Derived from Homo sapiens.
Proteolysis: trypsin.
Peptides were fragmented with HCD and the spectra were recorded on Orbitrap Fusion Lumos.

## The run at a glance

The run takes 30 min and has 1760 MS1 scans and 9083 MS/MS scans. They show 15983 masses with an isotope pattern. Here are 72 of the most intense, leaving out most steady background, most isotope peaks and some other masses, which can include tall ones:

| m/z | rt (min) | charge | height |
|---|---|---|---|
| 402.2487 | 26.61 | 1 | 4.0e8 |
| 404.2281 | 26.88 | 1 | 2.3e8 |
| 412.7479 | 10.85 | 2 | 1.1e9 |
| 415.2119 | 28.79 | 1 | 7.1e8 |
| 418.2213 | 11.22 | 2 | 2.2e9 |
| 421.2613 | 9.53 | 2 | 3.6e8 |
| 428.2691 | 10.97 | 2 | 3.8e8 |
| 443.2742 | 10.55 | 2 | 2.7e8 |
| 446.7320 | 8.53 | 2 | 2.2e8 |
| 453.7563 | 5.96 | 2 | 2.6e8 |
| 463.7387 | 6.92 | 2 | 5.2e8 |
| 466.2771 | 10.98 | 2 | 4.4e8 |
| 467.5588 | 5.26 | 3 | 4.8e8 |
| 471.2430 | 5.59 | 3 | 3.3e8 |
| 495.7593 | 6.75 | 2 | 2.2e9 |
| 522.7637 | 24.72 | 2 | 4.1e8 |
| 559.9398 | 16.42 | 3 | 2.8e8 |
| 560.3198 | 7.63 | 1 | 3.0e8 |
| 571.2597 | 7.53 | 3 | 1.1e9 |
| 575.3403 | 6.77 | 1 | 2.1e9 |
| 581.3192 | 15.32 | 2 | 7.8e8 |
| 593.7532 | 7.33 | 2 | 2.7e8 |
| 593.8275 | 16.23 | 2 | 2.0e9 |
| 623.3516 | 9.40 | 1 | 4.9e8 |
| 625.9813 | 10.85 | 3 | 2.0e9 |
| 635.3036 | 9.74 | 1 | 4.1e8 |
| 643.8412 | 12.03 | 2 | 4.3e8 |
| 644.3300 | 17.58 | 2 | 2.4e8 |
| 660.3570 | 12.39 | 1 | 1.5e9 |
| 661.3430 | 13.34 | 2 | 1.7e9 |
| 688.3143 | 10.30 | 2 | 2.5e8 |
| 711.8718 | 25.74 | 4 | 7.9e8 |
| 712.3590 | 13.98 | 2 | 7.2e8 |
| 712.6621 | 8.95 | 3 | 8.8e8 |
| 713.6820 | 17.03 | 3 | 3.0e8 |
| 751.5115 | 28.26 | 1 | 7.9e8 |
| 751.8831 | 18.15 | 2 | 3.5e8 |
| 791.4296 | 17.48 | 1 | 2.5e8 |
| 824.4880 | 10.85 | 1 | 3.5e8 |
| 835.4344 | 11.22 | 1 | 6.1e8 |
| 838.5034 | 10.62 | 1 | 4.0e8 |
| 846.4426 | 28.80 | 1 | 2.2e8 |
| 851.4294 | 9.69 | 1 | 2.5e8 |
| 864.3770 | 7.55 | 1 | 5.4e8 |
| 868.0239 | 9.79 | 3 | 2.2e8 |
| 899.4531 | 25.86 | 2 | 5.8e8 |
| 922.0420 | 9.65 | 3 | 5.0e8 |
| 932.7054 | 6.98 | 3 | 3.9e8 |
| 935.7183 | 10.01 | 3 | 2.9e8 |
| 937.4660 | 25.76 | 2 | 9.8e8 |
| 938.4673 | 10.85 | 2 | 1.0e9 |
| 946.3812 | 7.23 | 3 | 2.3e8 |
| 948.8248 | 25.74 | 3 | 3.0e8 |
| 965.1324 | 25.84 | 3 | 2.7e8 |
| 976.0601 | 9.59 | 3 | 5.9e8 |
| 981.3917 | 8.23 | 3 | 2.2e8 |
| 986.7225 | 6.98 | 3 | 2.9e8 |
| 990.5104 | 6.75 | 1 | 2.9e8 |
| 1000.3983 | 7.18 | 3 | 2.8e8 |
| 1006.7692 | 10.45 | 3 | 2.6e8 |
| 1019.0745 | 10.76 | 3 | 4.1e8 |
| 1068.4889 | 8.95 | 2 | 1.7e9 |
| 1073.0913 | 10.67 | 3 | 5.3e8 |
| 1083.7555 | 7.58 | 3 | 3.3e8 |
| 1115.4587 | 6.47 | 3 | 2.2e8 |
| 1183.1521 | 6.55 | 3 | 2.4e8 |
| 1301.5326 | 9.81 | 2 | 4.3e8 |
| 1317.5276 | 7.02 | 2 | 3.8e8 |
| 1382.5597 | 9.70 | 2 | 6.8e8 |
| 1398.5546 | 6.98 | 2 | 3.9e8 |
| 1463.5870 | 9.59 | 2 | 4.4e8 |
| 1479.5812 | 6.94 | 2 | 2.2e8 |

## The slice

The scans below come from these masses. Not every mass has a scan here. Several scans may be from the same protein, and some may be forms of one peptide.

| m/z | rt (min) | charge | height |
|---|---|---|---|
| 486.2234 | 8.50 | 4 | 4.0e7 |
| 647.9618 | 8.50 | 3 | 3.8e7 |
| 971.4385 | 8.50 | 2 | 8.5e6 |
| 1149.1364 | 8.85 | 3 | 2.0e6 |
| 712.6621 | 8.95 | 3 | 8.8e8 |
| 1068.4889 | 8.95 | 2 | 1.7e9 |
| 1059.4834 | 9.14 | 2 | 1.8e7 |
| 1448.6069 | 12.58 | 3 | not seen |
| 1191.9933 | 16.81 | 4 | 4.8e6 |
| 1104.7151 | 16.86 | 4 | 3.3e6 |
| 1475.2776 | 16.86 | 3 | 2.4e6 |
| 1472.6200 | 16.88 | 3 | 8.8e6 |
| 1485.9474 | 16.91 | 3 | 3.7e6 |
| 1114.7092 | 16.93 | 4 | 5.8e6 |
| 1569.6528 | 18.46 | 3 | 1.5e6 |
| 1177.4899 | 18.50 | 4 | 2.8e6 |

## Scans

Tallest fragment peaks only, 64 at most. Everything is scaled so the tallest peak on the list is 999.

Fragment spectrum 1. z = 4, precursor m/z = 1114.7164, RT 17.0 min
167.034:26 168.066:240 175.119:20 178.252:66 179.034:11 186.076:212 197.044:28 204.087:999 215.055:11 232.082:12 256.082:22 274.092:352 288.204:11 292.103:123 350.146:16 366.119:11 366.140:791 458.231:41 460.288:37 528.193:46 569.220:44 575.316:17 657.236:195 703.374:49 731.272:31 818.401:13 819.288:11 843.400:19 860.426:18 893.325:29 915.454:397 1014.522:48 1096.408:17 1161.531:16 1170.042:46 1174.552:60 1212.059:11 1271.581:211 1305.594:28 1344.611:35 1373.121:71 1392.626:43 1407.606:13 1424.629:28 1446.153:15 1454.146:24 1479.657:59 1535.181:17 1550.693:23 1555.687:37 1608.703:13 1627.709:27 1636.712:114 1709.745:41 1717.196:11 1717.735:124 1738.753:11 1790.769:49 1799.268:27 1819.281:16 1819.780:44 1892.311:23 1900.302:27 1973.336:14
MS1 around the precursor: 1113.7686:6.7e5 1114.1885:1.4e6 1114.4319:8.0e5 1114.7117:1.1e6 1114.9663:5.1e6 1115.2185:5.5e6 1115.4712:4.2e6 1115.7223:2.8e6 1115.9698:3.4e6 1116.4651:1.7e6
Explained peaks: 175.119 (y1 +R), 288.204 (y2 +I), 460.288 (y4 +TA), 575.316 (y5 +D), 703.374 (y6 +Q), 818.401 (y7 +D), 915.454 (y8 +P), 458.231 (y8²⁺), 1014.522 (y9 +V), 1174.552 (y10 +C(+57.02)), 1305.594 (y11 +M), 1392.626 (y12 +S), 1479.657 (y13 +S), 1550.693 (y14 +A), 860.426 (b8), 1424.629 (b13), 1636.712 (b15 +PD), 843.400 (b8-NH3), 1407.606 (b13-NH3), 168.066 (HexNAc-2H2O), 186.076 (HexNAc-H2O), 204.087 (HexNAc), 274.092 (NeuAc-H2O), 292.103 (NeuAc), 366.140 (HexHexNAc), 528.193 (Hex2HexNAc), 657.236 (HexHexNAcNeuAc), 1170.042 (Y0²⁺), 1271.581 (Y1²⁺), 1373.121 (Y2²⁺), 1454.146 (Y3²⁺), 1535.181 (Y4²⁺)
Assignment: GLTFQQNASSMC(+57.02)VPDQDTAIR, glycosylated (about 2117 Da of glycan, composition uncertain)
P(correct): 0.90
Close rivals: none in contention
From: Immunoglobulin heavy constant mu (IGHM, P01871) (or a close relative)

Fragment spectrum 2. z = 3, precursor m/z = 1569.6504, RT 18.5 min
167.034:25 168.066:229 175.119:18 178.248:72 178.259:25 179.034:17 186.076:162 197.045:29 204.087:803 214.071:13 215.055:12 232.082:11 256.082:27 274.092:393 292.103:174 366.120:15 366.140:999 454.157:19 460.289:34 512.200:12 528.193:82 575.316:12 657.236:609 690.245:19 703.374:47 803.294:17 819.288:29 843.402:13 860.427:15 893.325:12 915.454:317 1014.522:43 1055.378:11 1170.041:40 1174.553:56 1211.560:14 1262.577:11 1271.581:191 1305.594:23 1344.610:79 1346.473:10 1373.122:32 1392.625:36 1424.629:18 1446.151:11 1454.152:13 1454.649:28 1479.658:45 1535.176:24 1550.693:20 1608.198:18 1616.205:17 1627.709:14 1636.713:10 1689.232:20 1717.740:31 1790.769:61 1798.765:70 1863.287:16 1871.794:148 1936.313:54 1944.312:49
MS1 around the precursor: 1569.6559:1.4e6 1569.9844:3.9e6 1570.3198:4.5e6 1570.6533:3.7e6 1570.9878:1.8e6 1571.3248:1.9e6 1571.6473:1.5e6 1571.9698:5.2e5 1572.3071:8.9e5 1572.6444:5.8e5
Explained peaks: 175.119 (y1 +R), 460.289 (y4 +TAI), 575.316 (y5 +D), 703.374 (y6 +Q), 915.454 (y8 +PD), 1014.522 (y9 +V), 1174.553 (y10 +C(+57.02)), 1305.594 (y11 +M), 1392.625 (y12 +S), 1479.658 (y13 +S), 1550.693 (y14 +A), 860.427 (b8), 1424.629 (b13), 1636.713 (b15 +PD), 843.402 (b8-NH3), 168.066 (HexNAc-2H2O), 186.076 (HexNAc-H2O), 204.087 (HexNAc), 274.092 (NeuAc-H2O), 292.103 (NeuAc), 366.140 (HexHexNAc), 512.200 (HexHexNAcFuc), 528.193 (Hex2HexNAc), 657.236 (HexHexNAcNeuAc), 1170.041 (Y0²⁺), 1271.581 (Y1²⁺), 1344.610 (Y1+Fuc²⁺), 1373.122 (Y2²⁺), 1446.151 (Y2+Fuc²⁺), 1454.152 (Y3²⁺), 1535.176 (Y4²⁺), 1616.205 (Y5²⁺), 1454.649 (Y3²⁺+i)
Assignment: GLTFQQNASSMC(+57.02)VPDQDTAIR, glycosylated (about 2368 Da of glycan, composition uncertain)
P(correct): 0.90
Close rivals: none in contention
From: Immunoglobulin heavy constant mu (IGHM, P01871) (or a close relative)

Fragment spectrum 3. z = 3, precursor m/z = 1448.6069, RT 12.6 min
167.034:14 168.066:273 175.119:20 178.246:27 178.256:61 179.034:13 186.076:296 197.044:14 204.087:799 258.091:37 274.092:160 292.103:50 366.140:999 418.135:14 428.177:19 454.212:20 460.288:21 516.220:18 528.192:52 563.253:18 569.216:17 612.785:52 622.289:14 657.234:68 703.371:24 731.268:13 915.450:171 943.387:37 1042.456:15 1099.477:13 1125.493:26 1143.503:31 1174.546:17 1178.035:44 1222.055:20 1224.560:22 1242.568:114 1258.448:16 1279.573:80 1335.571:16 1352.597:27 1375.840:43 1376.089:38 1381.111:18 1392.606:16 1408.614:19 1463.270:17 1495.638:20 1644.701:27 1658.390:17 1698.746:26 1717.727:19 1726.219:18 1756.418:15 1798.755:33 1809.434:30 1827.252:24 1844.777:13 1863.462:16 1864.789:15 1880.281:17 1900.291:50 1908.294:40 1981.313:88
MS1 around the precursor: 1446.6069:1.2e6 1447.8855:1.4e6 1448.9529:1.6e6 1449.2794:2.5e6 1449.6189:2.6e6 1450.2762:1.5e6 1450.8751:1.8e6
Explained peaks: 175.119 (y1 +R), 460.288 (y4 +TAI), 703.371 (y6 +QD), 915.450 (y8 +PD), 1174.546 (y10 +C(+57.02)V), 1408.614 (y12 +SM(+15.99)), 1495.638 (y13 +S), 1042.456 (y18²⁺), 168.066 (HexNAc-2H2O), 186.076 (HexNAc-H2O), 204.087 (HexNAc), 366.140 (HexHexNAc), 528.192 (Hex2HexNAc), 1178.035 (Y0²⁺), 1279.573 (Y1²⁺), 1381.111 (Y2²⁺)
Assignment: GLTFQQNASSM(+15.99)C(+57.02)VPDQDTAIR with an N-glycan of about 1988 Da, composition not settled, taking the precursor as the M+1 isotope peak
P(correct): 0.90
Close rivals: none in contention
From: Immunoglobulin heavy constant mu (IGHM, P01871) (or a close relative)

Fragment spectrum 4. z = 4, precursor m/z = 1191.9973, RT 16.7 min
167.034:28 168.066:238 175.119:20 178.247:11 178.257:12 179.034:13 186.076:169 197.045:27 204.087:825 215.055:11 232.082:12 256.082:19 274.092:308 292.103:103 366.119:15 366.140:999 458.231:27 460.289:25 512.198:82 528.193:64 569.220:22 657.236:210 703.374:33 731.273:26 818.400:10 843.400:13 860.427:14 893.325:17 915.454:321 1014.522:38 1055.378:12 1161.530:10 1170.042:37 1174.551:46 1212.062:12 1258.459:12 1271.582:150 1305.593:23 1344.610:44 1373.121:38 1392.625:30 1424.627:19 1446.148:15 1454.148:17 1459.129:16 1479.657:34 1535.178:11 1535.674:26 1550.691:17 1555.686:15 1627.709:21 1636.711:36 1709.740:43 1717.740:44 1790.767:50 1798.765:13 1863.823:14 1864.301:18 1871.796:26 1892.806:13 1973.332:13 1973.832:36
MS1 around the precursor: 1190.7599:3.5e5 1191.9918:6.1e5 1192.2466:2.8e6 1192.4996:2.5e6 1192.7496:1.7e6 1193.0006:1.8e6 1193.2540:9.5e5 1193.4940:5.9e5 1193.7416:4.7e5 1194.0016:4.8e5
Explained peaks: 175.119 (y1 +R), 460.289 (y4 +TAI), 703.374 (y6 +QD), 818.400 (y7 +D), 915.454 (y8 +P), 458.231 (y8²⁺), 1014.522 (y9 +V), 1174.551 (y10 +C(+57.02)), 1305.593 (y11 +M), 1392.625 (y12 +S), 1479.657 (y13 +S), 1550.691 (y14 +A), 860.427 (b8), 1424.627 (b13), 1636.711 (b15 +PD), 843.400 (b8-NH3), 168.066 (HexNAc-2H2O), 186.076 (HexNAc-H2O), 204.087 (HexNAc), 274.092 (NeuAc-H2O), 292.103 (NeuAc), 366.140 (HexHexNAc), 512.198 (HexHexNAcFuc), 528.193 (Hex2HexNAc), 657.236 (HexHexNAcNeuAc), 1170.042 (Y0²⁺), 1271.582 (Y1²⁺), 1344.610 (Y1+Fuc²⁺), 1373.121 (Y2²⁺), 1446.148 (Y2+Fuc²⁺), 1454.148 (Y3²⁺), 1535.178 (Y4²⁺), 1535.674 (Y4²⁺+i)
Assignment: GLTFQQN(+2424.87)ASSMC(+57.02)VPDQDTAIR selected as M+1
P(correct): 0.90
Close rivals: none in contention
From: Immunoglobulin heavy constant mu (IGHM, P01871) (or a close relative)

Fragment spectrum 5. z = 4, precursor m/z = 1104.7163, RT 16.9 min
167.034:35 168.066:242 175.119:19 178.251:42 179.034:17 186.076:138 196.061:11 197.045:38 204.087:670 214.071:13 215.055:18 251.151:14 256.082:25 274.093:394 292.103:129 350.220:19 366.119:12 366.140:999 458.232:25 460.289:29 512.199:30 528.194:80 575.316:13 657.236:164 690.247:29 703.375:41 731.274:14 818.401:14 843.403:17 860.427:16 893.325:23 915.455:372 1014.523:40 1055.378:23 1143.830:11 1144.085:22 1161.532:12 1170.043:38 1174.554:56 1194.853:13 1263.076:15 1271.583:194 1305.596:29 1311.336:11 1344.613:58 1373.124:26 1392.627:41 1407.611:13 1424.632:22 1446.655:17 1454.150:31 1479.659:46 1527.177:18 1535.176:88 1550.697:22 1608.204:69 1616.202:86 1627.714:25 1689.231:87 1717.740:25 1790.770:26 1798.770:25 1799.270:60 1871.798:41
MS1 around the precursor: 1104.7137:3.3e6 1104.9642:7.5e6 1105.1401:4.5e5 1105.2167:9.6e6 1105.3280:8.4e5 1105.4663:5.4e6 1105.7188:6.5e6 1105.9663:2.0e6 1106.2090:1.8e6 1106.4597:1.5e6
Explained peaks: 175.119 (y1 +R), 460.289 (y4 +TAI), 575.316 (y5 +D), 703.375 (y6 +Q), 818.401 (y7 +D), 915.455 (y8 +P), 458.232 (y8²⁺), 1014.523 (y9 +V), 1174.554 (y10 +C(+57.02)), 1305.596 (y11 +M), 1392.627 (y12 +S), 1479.659 (y13 +S), 1550.697 (y14 +A), 860.427 (b8), 1424.632 (b13), 843.403 (b8-NH3), 1407.611 (b13-NH3), 168.066 (HexNAc-2H2O), 186.076 (HexNAc-H2O), 204.087 (HexNAc), 366.140 (HexHexNAc), 512.199 (HexHexNAcFuc), 528.194 (Hex2HexNAc), 1170.043 (Y0²⁺), 1271.583 (Y1²⁺), 1344.613 (Y1+Fuc²⁺), 1373.124 (Y2²⁺), 1454.150 (Y3²⁺), 1535.176 (Y4²⁺), 1616.202 (Y5²⁺)
Assignment: GLTFQQNASSMC(+57.02)VPDQDTAIR with an N-glycan of about 2077 Da, composition not settled
P(correct): 0.90
Close rivals: none in contention
From: Immunoglobulin heavy constant mu (IGHM, P01871) (or a close relative)

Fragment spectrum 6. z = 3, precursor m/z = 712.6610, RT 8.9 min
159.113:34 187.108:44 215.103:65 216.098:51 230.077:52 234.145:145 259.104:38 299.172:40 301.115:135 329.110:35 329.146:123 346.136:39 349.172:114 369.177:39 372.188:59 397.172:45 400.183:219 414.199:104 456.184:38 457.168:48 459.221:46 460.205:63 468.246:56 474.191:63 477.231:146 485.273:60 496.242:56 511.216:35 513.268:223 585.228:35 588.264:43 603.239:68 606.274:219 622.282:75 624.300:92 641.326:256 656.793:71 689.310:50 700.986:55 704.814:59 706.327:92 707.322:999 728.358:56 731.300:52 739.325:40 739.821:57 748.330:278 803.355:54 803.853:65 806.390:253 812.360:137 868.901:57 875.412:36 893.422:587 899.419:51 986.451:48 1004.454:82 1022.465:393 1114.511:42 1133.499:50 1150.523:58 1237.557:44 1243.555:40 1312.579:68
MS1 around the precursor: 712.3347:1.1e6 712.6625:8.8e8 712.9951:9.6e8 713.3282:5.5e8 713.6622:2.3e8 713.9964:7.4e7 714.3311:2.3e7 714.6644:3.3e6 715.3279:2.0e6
Explained peaks: 234.145 (y2 +SK), 349.172 (y3 +D), 477.231 (y4 +Q), 606.274 (y5 +E), 707.322 (y6 +T), 806.390 (y7 +V), 893.422 (y8 +S), 1022.465 (y9 +E), 1150.523 (y10 +Q), 1237.557 (y11 +S), 704.814 (y13²⁺ +GN), 748.330 (y14²⁺ +S), 812.360 (y15²⁺ +Q), 868.901 (y16²⁺ +L), 215.103 (b2 +VD), 329.146 (b3 +N), 400.183 (b4 +A), 513.268 (b5 +L), 641.326 (b6 +Q), 728.358 (b7 +S), 899.419 (b9 +GN), 986.451 (b10 +S), 1114.511 (b11 +Q), 1243.555 (b12 +E), 459.221 (y4-H2O), 460.205 (y4-NH3), 588.264 (y5-H2O), 689.310 (y6-H2O), 875.412 (y8-H2O), 1004.454 (y9-H2O), 1133.499 (y10-NH3), 739.325 (y14-H2O²⁺), 739.821 (y14-NH3²⁺), 803.355 (y15-H2O²⁺), 803.853 (y15-NH3²⁺), 496.242 (b5-NH3), 624.300 (b6-NH3), 1312.579 (b13-H2O), 187.108 (a2), 372.188 (a4), 485.273 (a5), 216.098 (int. QS), 230.077 (int. DN), 259.104 (int. SGN), 299.172 (int. NAL), 301.115 (int. DNA), 346.136 (int. SGNS), 414.199 (int. DNAL)
Assignment: VDNALQSGNSQESVTEQDSK
P(correct): 0.99
Close rivals: none in contention
From: Immunoglobulin kappa light chain (P0DOX7) (or a close relative)

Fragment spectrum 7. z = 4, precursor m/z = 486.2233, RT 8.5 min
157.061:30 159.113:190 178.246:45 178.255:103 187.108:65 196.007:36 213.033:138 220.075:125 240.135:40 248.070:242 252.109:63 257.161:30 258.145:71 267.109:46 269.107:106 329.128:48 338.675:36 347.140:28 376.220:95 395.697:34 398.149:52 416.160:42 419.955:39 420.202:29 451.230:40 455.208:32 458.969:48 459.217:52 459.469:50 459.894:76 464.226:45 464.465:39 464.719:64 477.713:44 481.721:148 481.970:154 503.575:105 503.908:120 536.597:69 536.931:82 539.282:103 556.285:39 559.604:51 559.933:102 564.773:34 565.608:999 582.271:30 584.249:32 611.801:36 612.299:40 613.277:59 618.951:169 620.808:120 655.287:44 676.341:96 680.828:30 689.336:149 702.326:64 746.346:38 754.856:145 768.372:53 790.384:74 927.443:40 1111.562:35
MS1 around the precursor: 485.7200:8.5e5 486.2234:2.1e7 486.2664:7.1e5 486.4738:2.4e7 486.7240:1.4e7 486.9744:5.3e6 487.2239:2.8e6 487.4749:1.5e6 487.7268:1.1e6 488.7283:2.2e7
Explained peaks: 376.220 (y3 +TQK), 539.282 (y4 +Y), 676.341 (y5 +H), 338.675 (y5²⁺), 790.384 (y6 +N), 395.697 (y6²⁺), 927.443 (y7 +H), 464.226 (y7²⁺), 1111.562 (y9 +AL), 556.285 (y9²⁺), 620.808 (y10²⁺ +E), 689.336 (y11²⁺ +H), 459.894 (y11³⁺), 754.856 (y12²⁺ +M), 503.575 (y12³⁺), 536.597 (y13³⁺ +V), 565.608 (y14³⁺ +S), 618.951 (y15³⁺ +C(+57.02)), 464.465 (y15⁴⁺), 248.070 (b2 +SC(+57.02)), 416.160 (b7²⁺), 257.161 (y2-H2O), 258.145 (y2-NH3), 611.801 (y10-H2O²⁺), 612.299 (y10-NH3²⁺), 680.828 (y11-NH3²⁺), 746.346 (y12-NH3²⁺), 220.075 (a2), 481.721 (parent-H2O⁴⁺), 481.970 (parent-NH3⁴⁺), 159.113 (int. SV-CO), 187.108 (int. SV), 252.109 (int. HN), 267.109 (int. HE), 269.107 (int. MH), 329.128 (int. C(+57.02)SV-H2O), 347.140 (int. C(+57.02)SV), 398.149 (int. MHE), 451.230 (int. HEAL), 455.208 (int. SVMH), 464.719 (y15⁴⁺+i), 503.908 (y12³⁺+i), 536.931 (y13³⁺+i)
Assignment: SC(+57.02)SVMHEALHNHYTQK
P(correct): 0.99
Close rivals: none in contention
From: Immunoglobulin gamma-1 heavy chain (P0DOX5) (or a close relative)

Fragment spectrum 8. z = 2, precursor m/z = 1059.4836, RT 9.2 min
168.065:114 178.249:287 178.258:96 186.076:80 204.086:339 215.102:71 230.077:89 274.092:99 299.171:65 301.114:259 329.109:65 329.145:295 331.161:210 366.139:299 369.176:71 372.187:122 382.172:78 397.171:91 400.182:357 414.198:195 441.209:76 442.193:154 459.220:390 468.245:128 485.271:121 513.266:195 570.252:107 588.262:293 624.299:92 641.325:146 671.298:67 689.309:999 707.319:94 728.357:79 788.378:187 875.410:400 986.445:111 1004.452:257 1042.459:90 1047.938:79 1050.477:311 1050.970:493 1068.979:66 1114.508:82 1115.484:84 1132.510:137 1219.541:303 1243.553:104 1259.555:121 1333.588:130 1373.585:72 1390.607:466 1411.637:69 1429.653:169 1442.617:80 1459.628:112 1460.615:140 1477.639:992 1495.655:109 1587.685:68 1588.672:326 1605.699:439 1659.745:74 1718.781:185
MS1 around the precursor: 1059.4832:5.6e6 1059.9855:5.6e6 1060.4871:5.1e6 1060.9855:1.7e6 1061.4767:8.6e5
Compared with scan 6, the neutral mass is about 18.01 Da lighter. Recurring here: that scan's b3, b4, b5, b6, b7, b10, b11 and b12. Shifted by that mass: scan 6's y3 to 331.161, y4 to 459.220, y5 to 588.262, y6 to 689.309, y7 to 788.378.
Explained peaks: 331.161 (y3 +D(-18.01)SK), 459.220 (y4 +Q), 588.262 (y5 +E), 689.309 (y6 +T), 788.378 (y7 +V), 875.410 (y8 +S), 1004.452 (y9 +E), 1132.510 (y10 +Q), 1219.541 (y11 +S), 1333.588 (y12 +N), 1390.607 (y13 +G), 1477.639 (y14 +S), 1605.699 (y15 +Q), 1718.781 (y16 +L), 215.102 (b2 +VD), 329.145 (b3 +N), 400.182 (b4 +A), 513.266 (b5 +L), 641.325 (b6 +Q), 728.357 (b7 +S), 986.445 (b10 +GNS), 1114.508 (b11 +Q), 1243.553 (b12 +E), 1429.653 (b14 +SV), 1659.745 (b16 +TE), 441.209 (y4-H2O), 442.193 (y4-NH3), 570.252 (y5-H2O), 671.298 (y6-H2O), 1115.484 (y10-NH3), 1373.585 (y13-NH3), 1459.628 (y14-H2O), 1460.615 (y14-NH3), 1587.685 (y15-H2O), 1588.672 (y15-NH3), 382.172 (b4-H2O), 624.299 (b6-NH3), 1411.637 (b14-H2O), 372.187 (a4), 485.271 (a5), 1050.477 (parent-H2O²⁺), 1050.970 (parent-NH3²⁺), 230.077 (int. DN), 299.171 (int. NAL), 301.114 (int. DNA), 414.198 (int. DNAL)
Assignment: VDNALQSGNSQESVTEQD(-18.01)SK
P(correct): 0.75
Close rivals: VDNALQSGNSQESVTEQDS(-18.01)K (0.10)
The peaks do not settle the modification site.
From: Immunoglobulin kappa light chain (P0DOX7) (or a close relative)

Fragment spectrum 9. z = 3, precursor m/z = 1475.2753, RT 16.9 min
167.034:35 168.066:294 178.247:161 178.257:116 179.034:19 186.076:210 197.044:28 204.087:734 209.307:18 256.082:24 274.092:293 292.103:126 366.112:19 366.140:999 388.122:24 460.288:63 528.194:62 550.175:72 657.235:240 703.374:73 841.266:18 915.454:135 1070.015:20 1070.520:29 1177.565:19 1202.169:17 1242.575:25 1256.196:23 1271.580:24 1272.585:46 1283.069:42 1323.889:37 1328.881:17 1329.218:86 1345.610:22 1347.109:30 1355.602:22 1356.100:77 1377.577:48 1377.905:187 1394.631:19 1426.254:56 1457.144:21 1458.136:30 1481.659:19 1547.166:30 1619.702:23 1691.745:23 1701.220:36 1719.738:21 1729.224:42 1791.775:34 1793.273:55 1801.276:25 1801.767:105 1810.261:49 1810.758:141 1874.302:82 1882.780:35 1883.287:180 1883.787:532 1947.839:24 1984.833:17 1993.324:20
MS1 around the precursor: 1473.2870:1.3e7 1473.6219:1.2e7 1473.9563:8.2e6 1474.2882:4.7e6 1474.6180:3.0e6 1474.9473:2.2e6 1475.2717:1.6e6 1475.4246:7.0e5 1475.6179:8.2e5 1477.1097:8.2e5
Explained peaks: no assignments
Assignment: not identified

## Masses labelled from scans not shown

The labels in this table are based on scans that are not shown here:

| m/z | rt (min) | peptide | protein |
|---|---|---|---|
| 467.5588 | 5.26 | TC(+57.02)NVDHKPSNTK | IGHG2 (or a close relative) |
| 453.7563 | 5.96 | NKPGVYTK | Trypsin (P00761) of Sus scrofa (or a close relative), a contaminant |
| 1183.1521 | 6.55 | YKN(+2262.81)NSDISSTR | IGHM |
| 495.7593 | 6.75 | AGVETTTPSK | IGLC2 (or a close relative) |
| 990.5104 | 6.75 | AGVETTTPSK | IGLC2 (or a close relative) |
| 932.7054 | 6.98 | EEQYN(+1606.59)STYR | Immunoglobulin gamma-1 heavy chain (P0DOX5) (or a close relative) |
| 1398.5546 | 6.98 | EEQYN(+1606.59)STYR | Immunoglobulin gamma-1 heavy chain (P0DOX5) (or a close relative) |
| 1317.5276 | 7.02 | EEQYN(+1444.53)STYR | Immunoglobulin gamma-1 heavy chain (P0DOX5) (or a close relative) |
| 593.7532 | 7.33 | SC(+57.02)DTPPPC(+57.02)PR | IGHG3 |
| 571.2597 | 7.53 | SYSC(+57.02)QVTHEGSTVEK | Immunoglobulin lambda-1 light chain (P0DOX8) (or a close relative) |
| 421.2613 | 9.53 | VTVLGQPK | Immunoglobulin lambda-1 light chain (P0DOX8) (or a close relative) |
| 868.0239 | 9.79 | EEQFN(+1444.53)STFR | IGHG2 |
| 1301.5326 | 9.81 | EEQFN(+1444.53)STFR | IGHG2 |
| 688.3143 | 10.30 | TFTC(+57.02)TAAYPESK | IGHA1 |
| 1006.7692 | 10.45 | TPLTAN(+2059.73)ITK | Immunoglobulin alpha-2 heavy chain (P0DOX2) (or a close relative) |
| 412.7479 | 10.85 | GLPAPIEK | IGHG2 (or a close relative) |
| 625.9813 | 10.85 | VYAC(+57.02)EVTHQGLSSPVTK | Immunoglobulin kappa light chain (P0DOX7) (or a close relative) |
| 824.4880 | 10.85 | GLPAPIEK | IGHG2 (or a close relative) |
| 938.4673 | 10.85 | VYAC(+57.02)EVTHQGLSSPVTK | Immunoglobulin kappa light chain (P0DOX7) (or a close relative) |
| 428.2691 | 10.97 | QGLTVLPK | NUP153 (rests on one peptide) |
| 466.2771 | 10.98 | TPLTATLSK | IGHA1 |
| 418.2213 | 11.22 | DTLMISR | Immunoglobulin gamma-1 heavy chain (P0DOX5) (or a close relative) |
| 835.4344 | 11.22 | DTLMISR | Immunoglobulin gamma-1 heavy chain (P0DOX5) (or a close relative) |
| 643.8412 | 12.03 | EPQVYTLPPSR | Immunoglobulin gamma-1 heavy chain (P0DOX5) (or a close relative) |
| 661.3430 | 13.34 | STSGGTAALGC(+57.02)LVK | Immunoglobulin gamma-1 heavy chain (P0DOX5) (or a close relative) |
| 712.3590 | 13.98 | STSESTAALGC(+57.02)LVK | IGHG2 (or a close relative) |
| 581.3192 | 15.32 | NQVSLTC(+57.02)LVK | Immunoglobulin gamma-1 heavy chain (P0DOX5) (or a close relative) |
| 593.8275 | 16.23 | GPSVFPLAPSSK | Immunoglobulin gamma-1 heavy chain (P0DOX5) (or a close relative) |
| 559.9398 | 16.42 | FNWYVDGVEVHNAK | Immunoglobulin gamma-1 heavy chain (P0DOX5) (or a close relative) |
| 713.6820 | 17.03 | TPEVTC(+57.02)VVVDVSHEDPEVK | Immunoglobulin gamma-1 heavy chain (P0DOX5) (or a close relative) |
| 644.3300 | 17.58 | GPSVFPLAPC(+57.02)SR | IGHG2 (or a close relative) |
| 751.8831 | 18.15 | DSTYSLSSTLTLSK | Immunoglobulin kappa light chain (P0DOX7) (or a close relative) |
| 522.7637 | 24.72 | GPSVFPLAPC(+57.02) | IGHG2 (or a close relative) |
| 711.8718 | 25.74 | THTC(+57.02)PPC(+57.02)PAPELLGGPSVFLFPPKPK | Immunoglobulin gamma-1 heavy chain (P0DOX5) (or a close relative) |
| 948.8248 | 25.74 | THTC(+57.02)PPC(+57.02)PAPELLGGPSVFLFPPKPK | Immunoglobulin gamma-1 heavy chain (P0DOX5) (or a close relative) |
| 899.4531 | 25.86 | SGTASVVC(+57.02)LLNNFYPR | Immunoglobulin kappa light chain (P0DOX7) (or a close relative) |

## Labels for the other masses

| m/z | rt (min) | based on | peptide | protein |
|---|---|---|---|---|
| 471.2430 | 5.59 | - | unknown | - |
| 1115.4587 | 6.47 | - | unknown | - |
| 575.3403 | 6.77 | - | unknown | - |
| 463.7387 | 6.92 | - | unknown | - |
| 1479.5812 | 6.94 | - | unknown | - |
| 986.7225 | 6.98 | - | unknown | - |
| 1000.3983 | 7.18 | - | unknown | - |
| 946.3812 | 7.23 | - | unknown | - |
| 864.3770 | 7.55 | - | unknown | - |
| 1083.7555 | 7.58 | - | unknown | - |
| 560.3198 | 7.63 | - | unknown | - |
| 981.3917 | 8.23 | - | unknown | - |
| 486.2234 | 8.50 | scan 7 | SC(+57.02)SVMHEALHNHYTQK | Immunoglobulin gamma-1 heavy chain (P0DOX5) (or a close relative) |
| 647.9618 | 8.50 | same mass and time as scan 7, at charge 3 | SC(+57.02)SVMHEALHNHYTQK | Immunoglobulin gamma-1 heavy chain (P0DOX5) (or a close relative) |
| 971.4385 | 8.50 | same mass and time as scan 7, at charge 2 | SC(+57.02)SVMHEALHNHYTQK | Immunoglobulin gamma-1 heavy chain (P0DOX5) (or a close relative) |
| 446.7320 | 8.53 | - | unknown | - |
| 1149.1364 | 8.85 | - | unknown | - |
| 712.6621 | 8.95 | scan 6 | VDNALQSGNSQESVTEQDSK | Immunoglobulin kappa light chain (P0DOX7) (or a close relative) |
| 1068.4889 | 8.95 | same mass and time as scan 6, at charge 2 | VDNALQSGNSQESVTEQDSK | Immunoglobulin kappa light chain (P0DOX7) (or a close relative) |
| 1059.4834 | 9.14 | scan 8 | VDNALQSGNSQESVTEQD(-18.01)SK (site uncertain) | Immunoglobulin kappa light chain (P0DOX7) (or a close relative) |
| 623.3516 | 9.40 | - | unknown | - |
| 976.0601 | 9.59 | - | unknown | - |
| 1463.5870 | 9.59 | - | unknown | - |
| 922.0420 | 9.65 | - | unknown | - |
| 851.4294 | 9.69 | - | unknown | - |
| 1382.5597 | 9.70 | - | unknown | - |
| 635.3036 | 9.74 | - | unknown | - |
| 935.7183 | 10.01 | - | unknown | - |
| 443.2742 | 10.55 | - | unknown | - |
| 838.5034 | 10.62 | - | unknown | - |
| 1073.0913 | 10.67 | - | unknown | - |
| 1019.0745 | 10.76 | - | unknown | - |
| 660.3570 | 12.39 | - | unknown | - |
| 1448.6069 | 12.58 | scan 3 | GLTFQQNASSM(+15.99)C(+57.02)VPDQDTAIR plus an N-glycan near 1988 Da; its composition is open, taking the precursor as the M+1 isotope peak | IGHM (or a close relative) |
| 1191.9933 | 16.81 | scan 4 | GLTFQQN(+2424.87)ASSMC(+57.02)VPDQDTAIR selected as M+1 | IGHM (or a close relative) |
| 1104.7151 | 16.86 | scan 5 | GLTFQQNASSMC(+57.02)VPDQDTAIR with an N-glycan of about 2077 Da, composition not settled | IGHM (or a close relative) |
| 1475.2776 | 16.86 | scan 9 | unknown | - |
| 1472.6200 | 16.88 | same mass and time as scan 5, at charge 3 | GLTFQQNASSMC(+57.02)VPDQDTAIR, glycosylated (about 2077 Da of glycan, composition uncertain) | IGHM (or a close relative) |
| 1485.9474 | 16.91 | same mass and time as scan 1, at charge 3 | GLTFQQNASSMC(+57.02)VPDQDTAIR with an N-glycan of about 2117 Da, composition not settled | IGHM (or a close relative) |
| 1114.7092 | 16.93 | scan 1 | GLTFQQNASSMC(+57.02)VPDQDTAIR, glycosylated (about 2117 Da of glycan, composition uncertain) | IGHM (or a close relative) |
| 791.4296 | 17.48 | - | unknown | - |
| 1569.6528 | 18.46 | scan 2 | GLTFQQNASSMC(+57.02)VPDQDTAIR with an N-glycan of about 2368 Da, composition not settled | IGHM (or a close relative) |
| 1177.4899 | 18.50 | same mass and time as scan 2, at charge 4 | GLTFQQNASSMC(+57.02)VPDQDTAIR with an N-glycan of about 2368 Da, composition not settled | IGHM (or a close relative) |
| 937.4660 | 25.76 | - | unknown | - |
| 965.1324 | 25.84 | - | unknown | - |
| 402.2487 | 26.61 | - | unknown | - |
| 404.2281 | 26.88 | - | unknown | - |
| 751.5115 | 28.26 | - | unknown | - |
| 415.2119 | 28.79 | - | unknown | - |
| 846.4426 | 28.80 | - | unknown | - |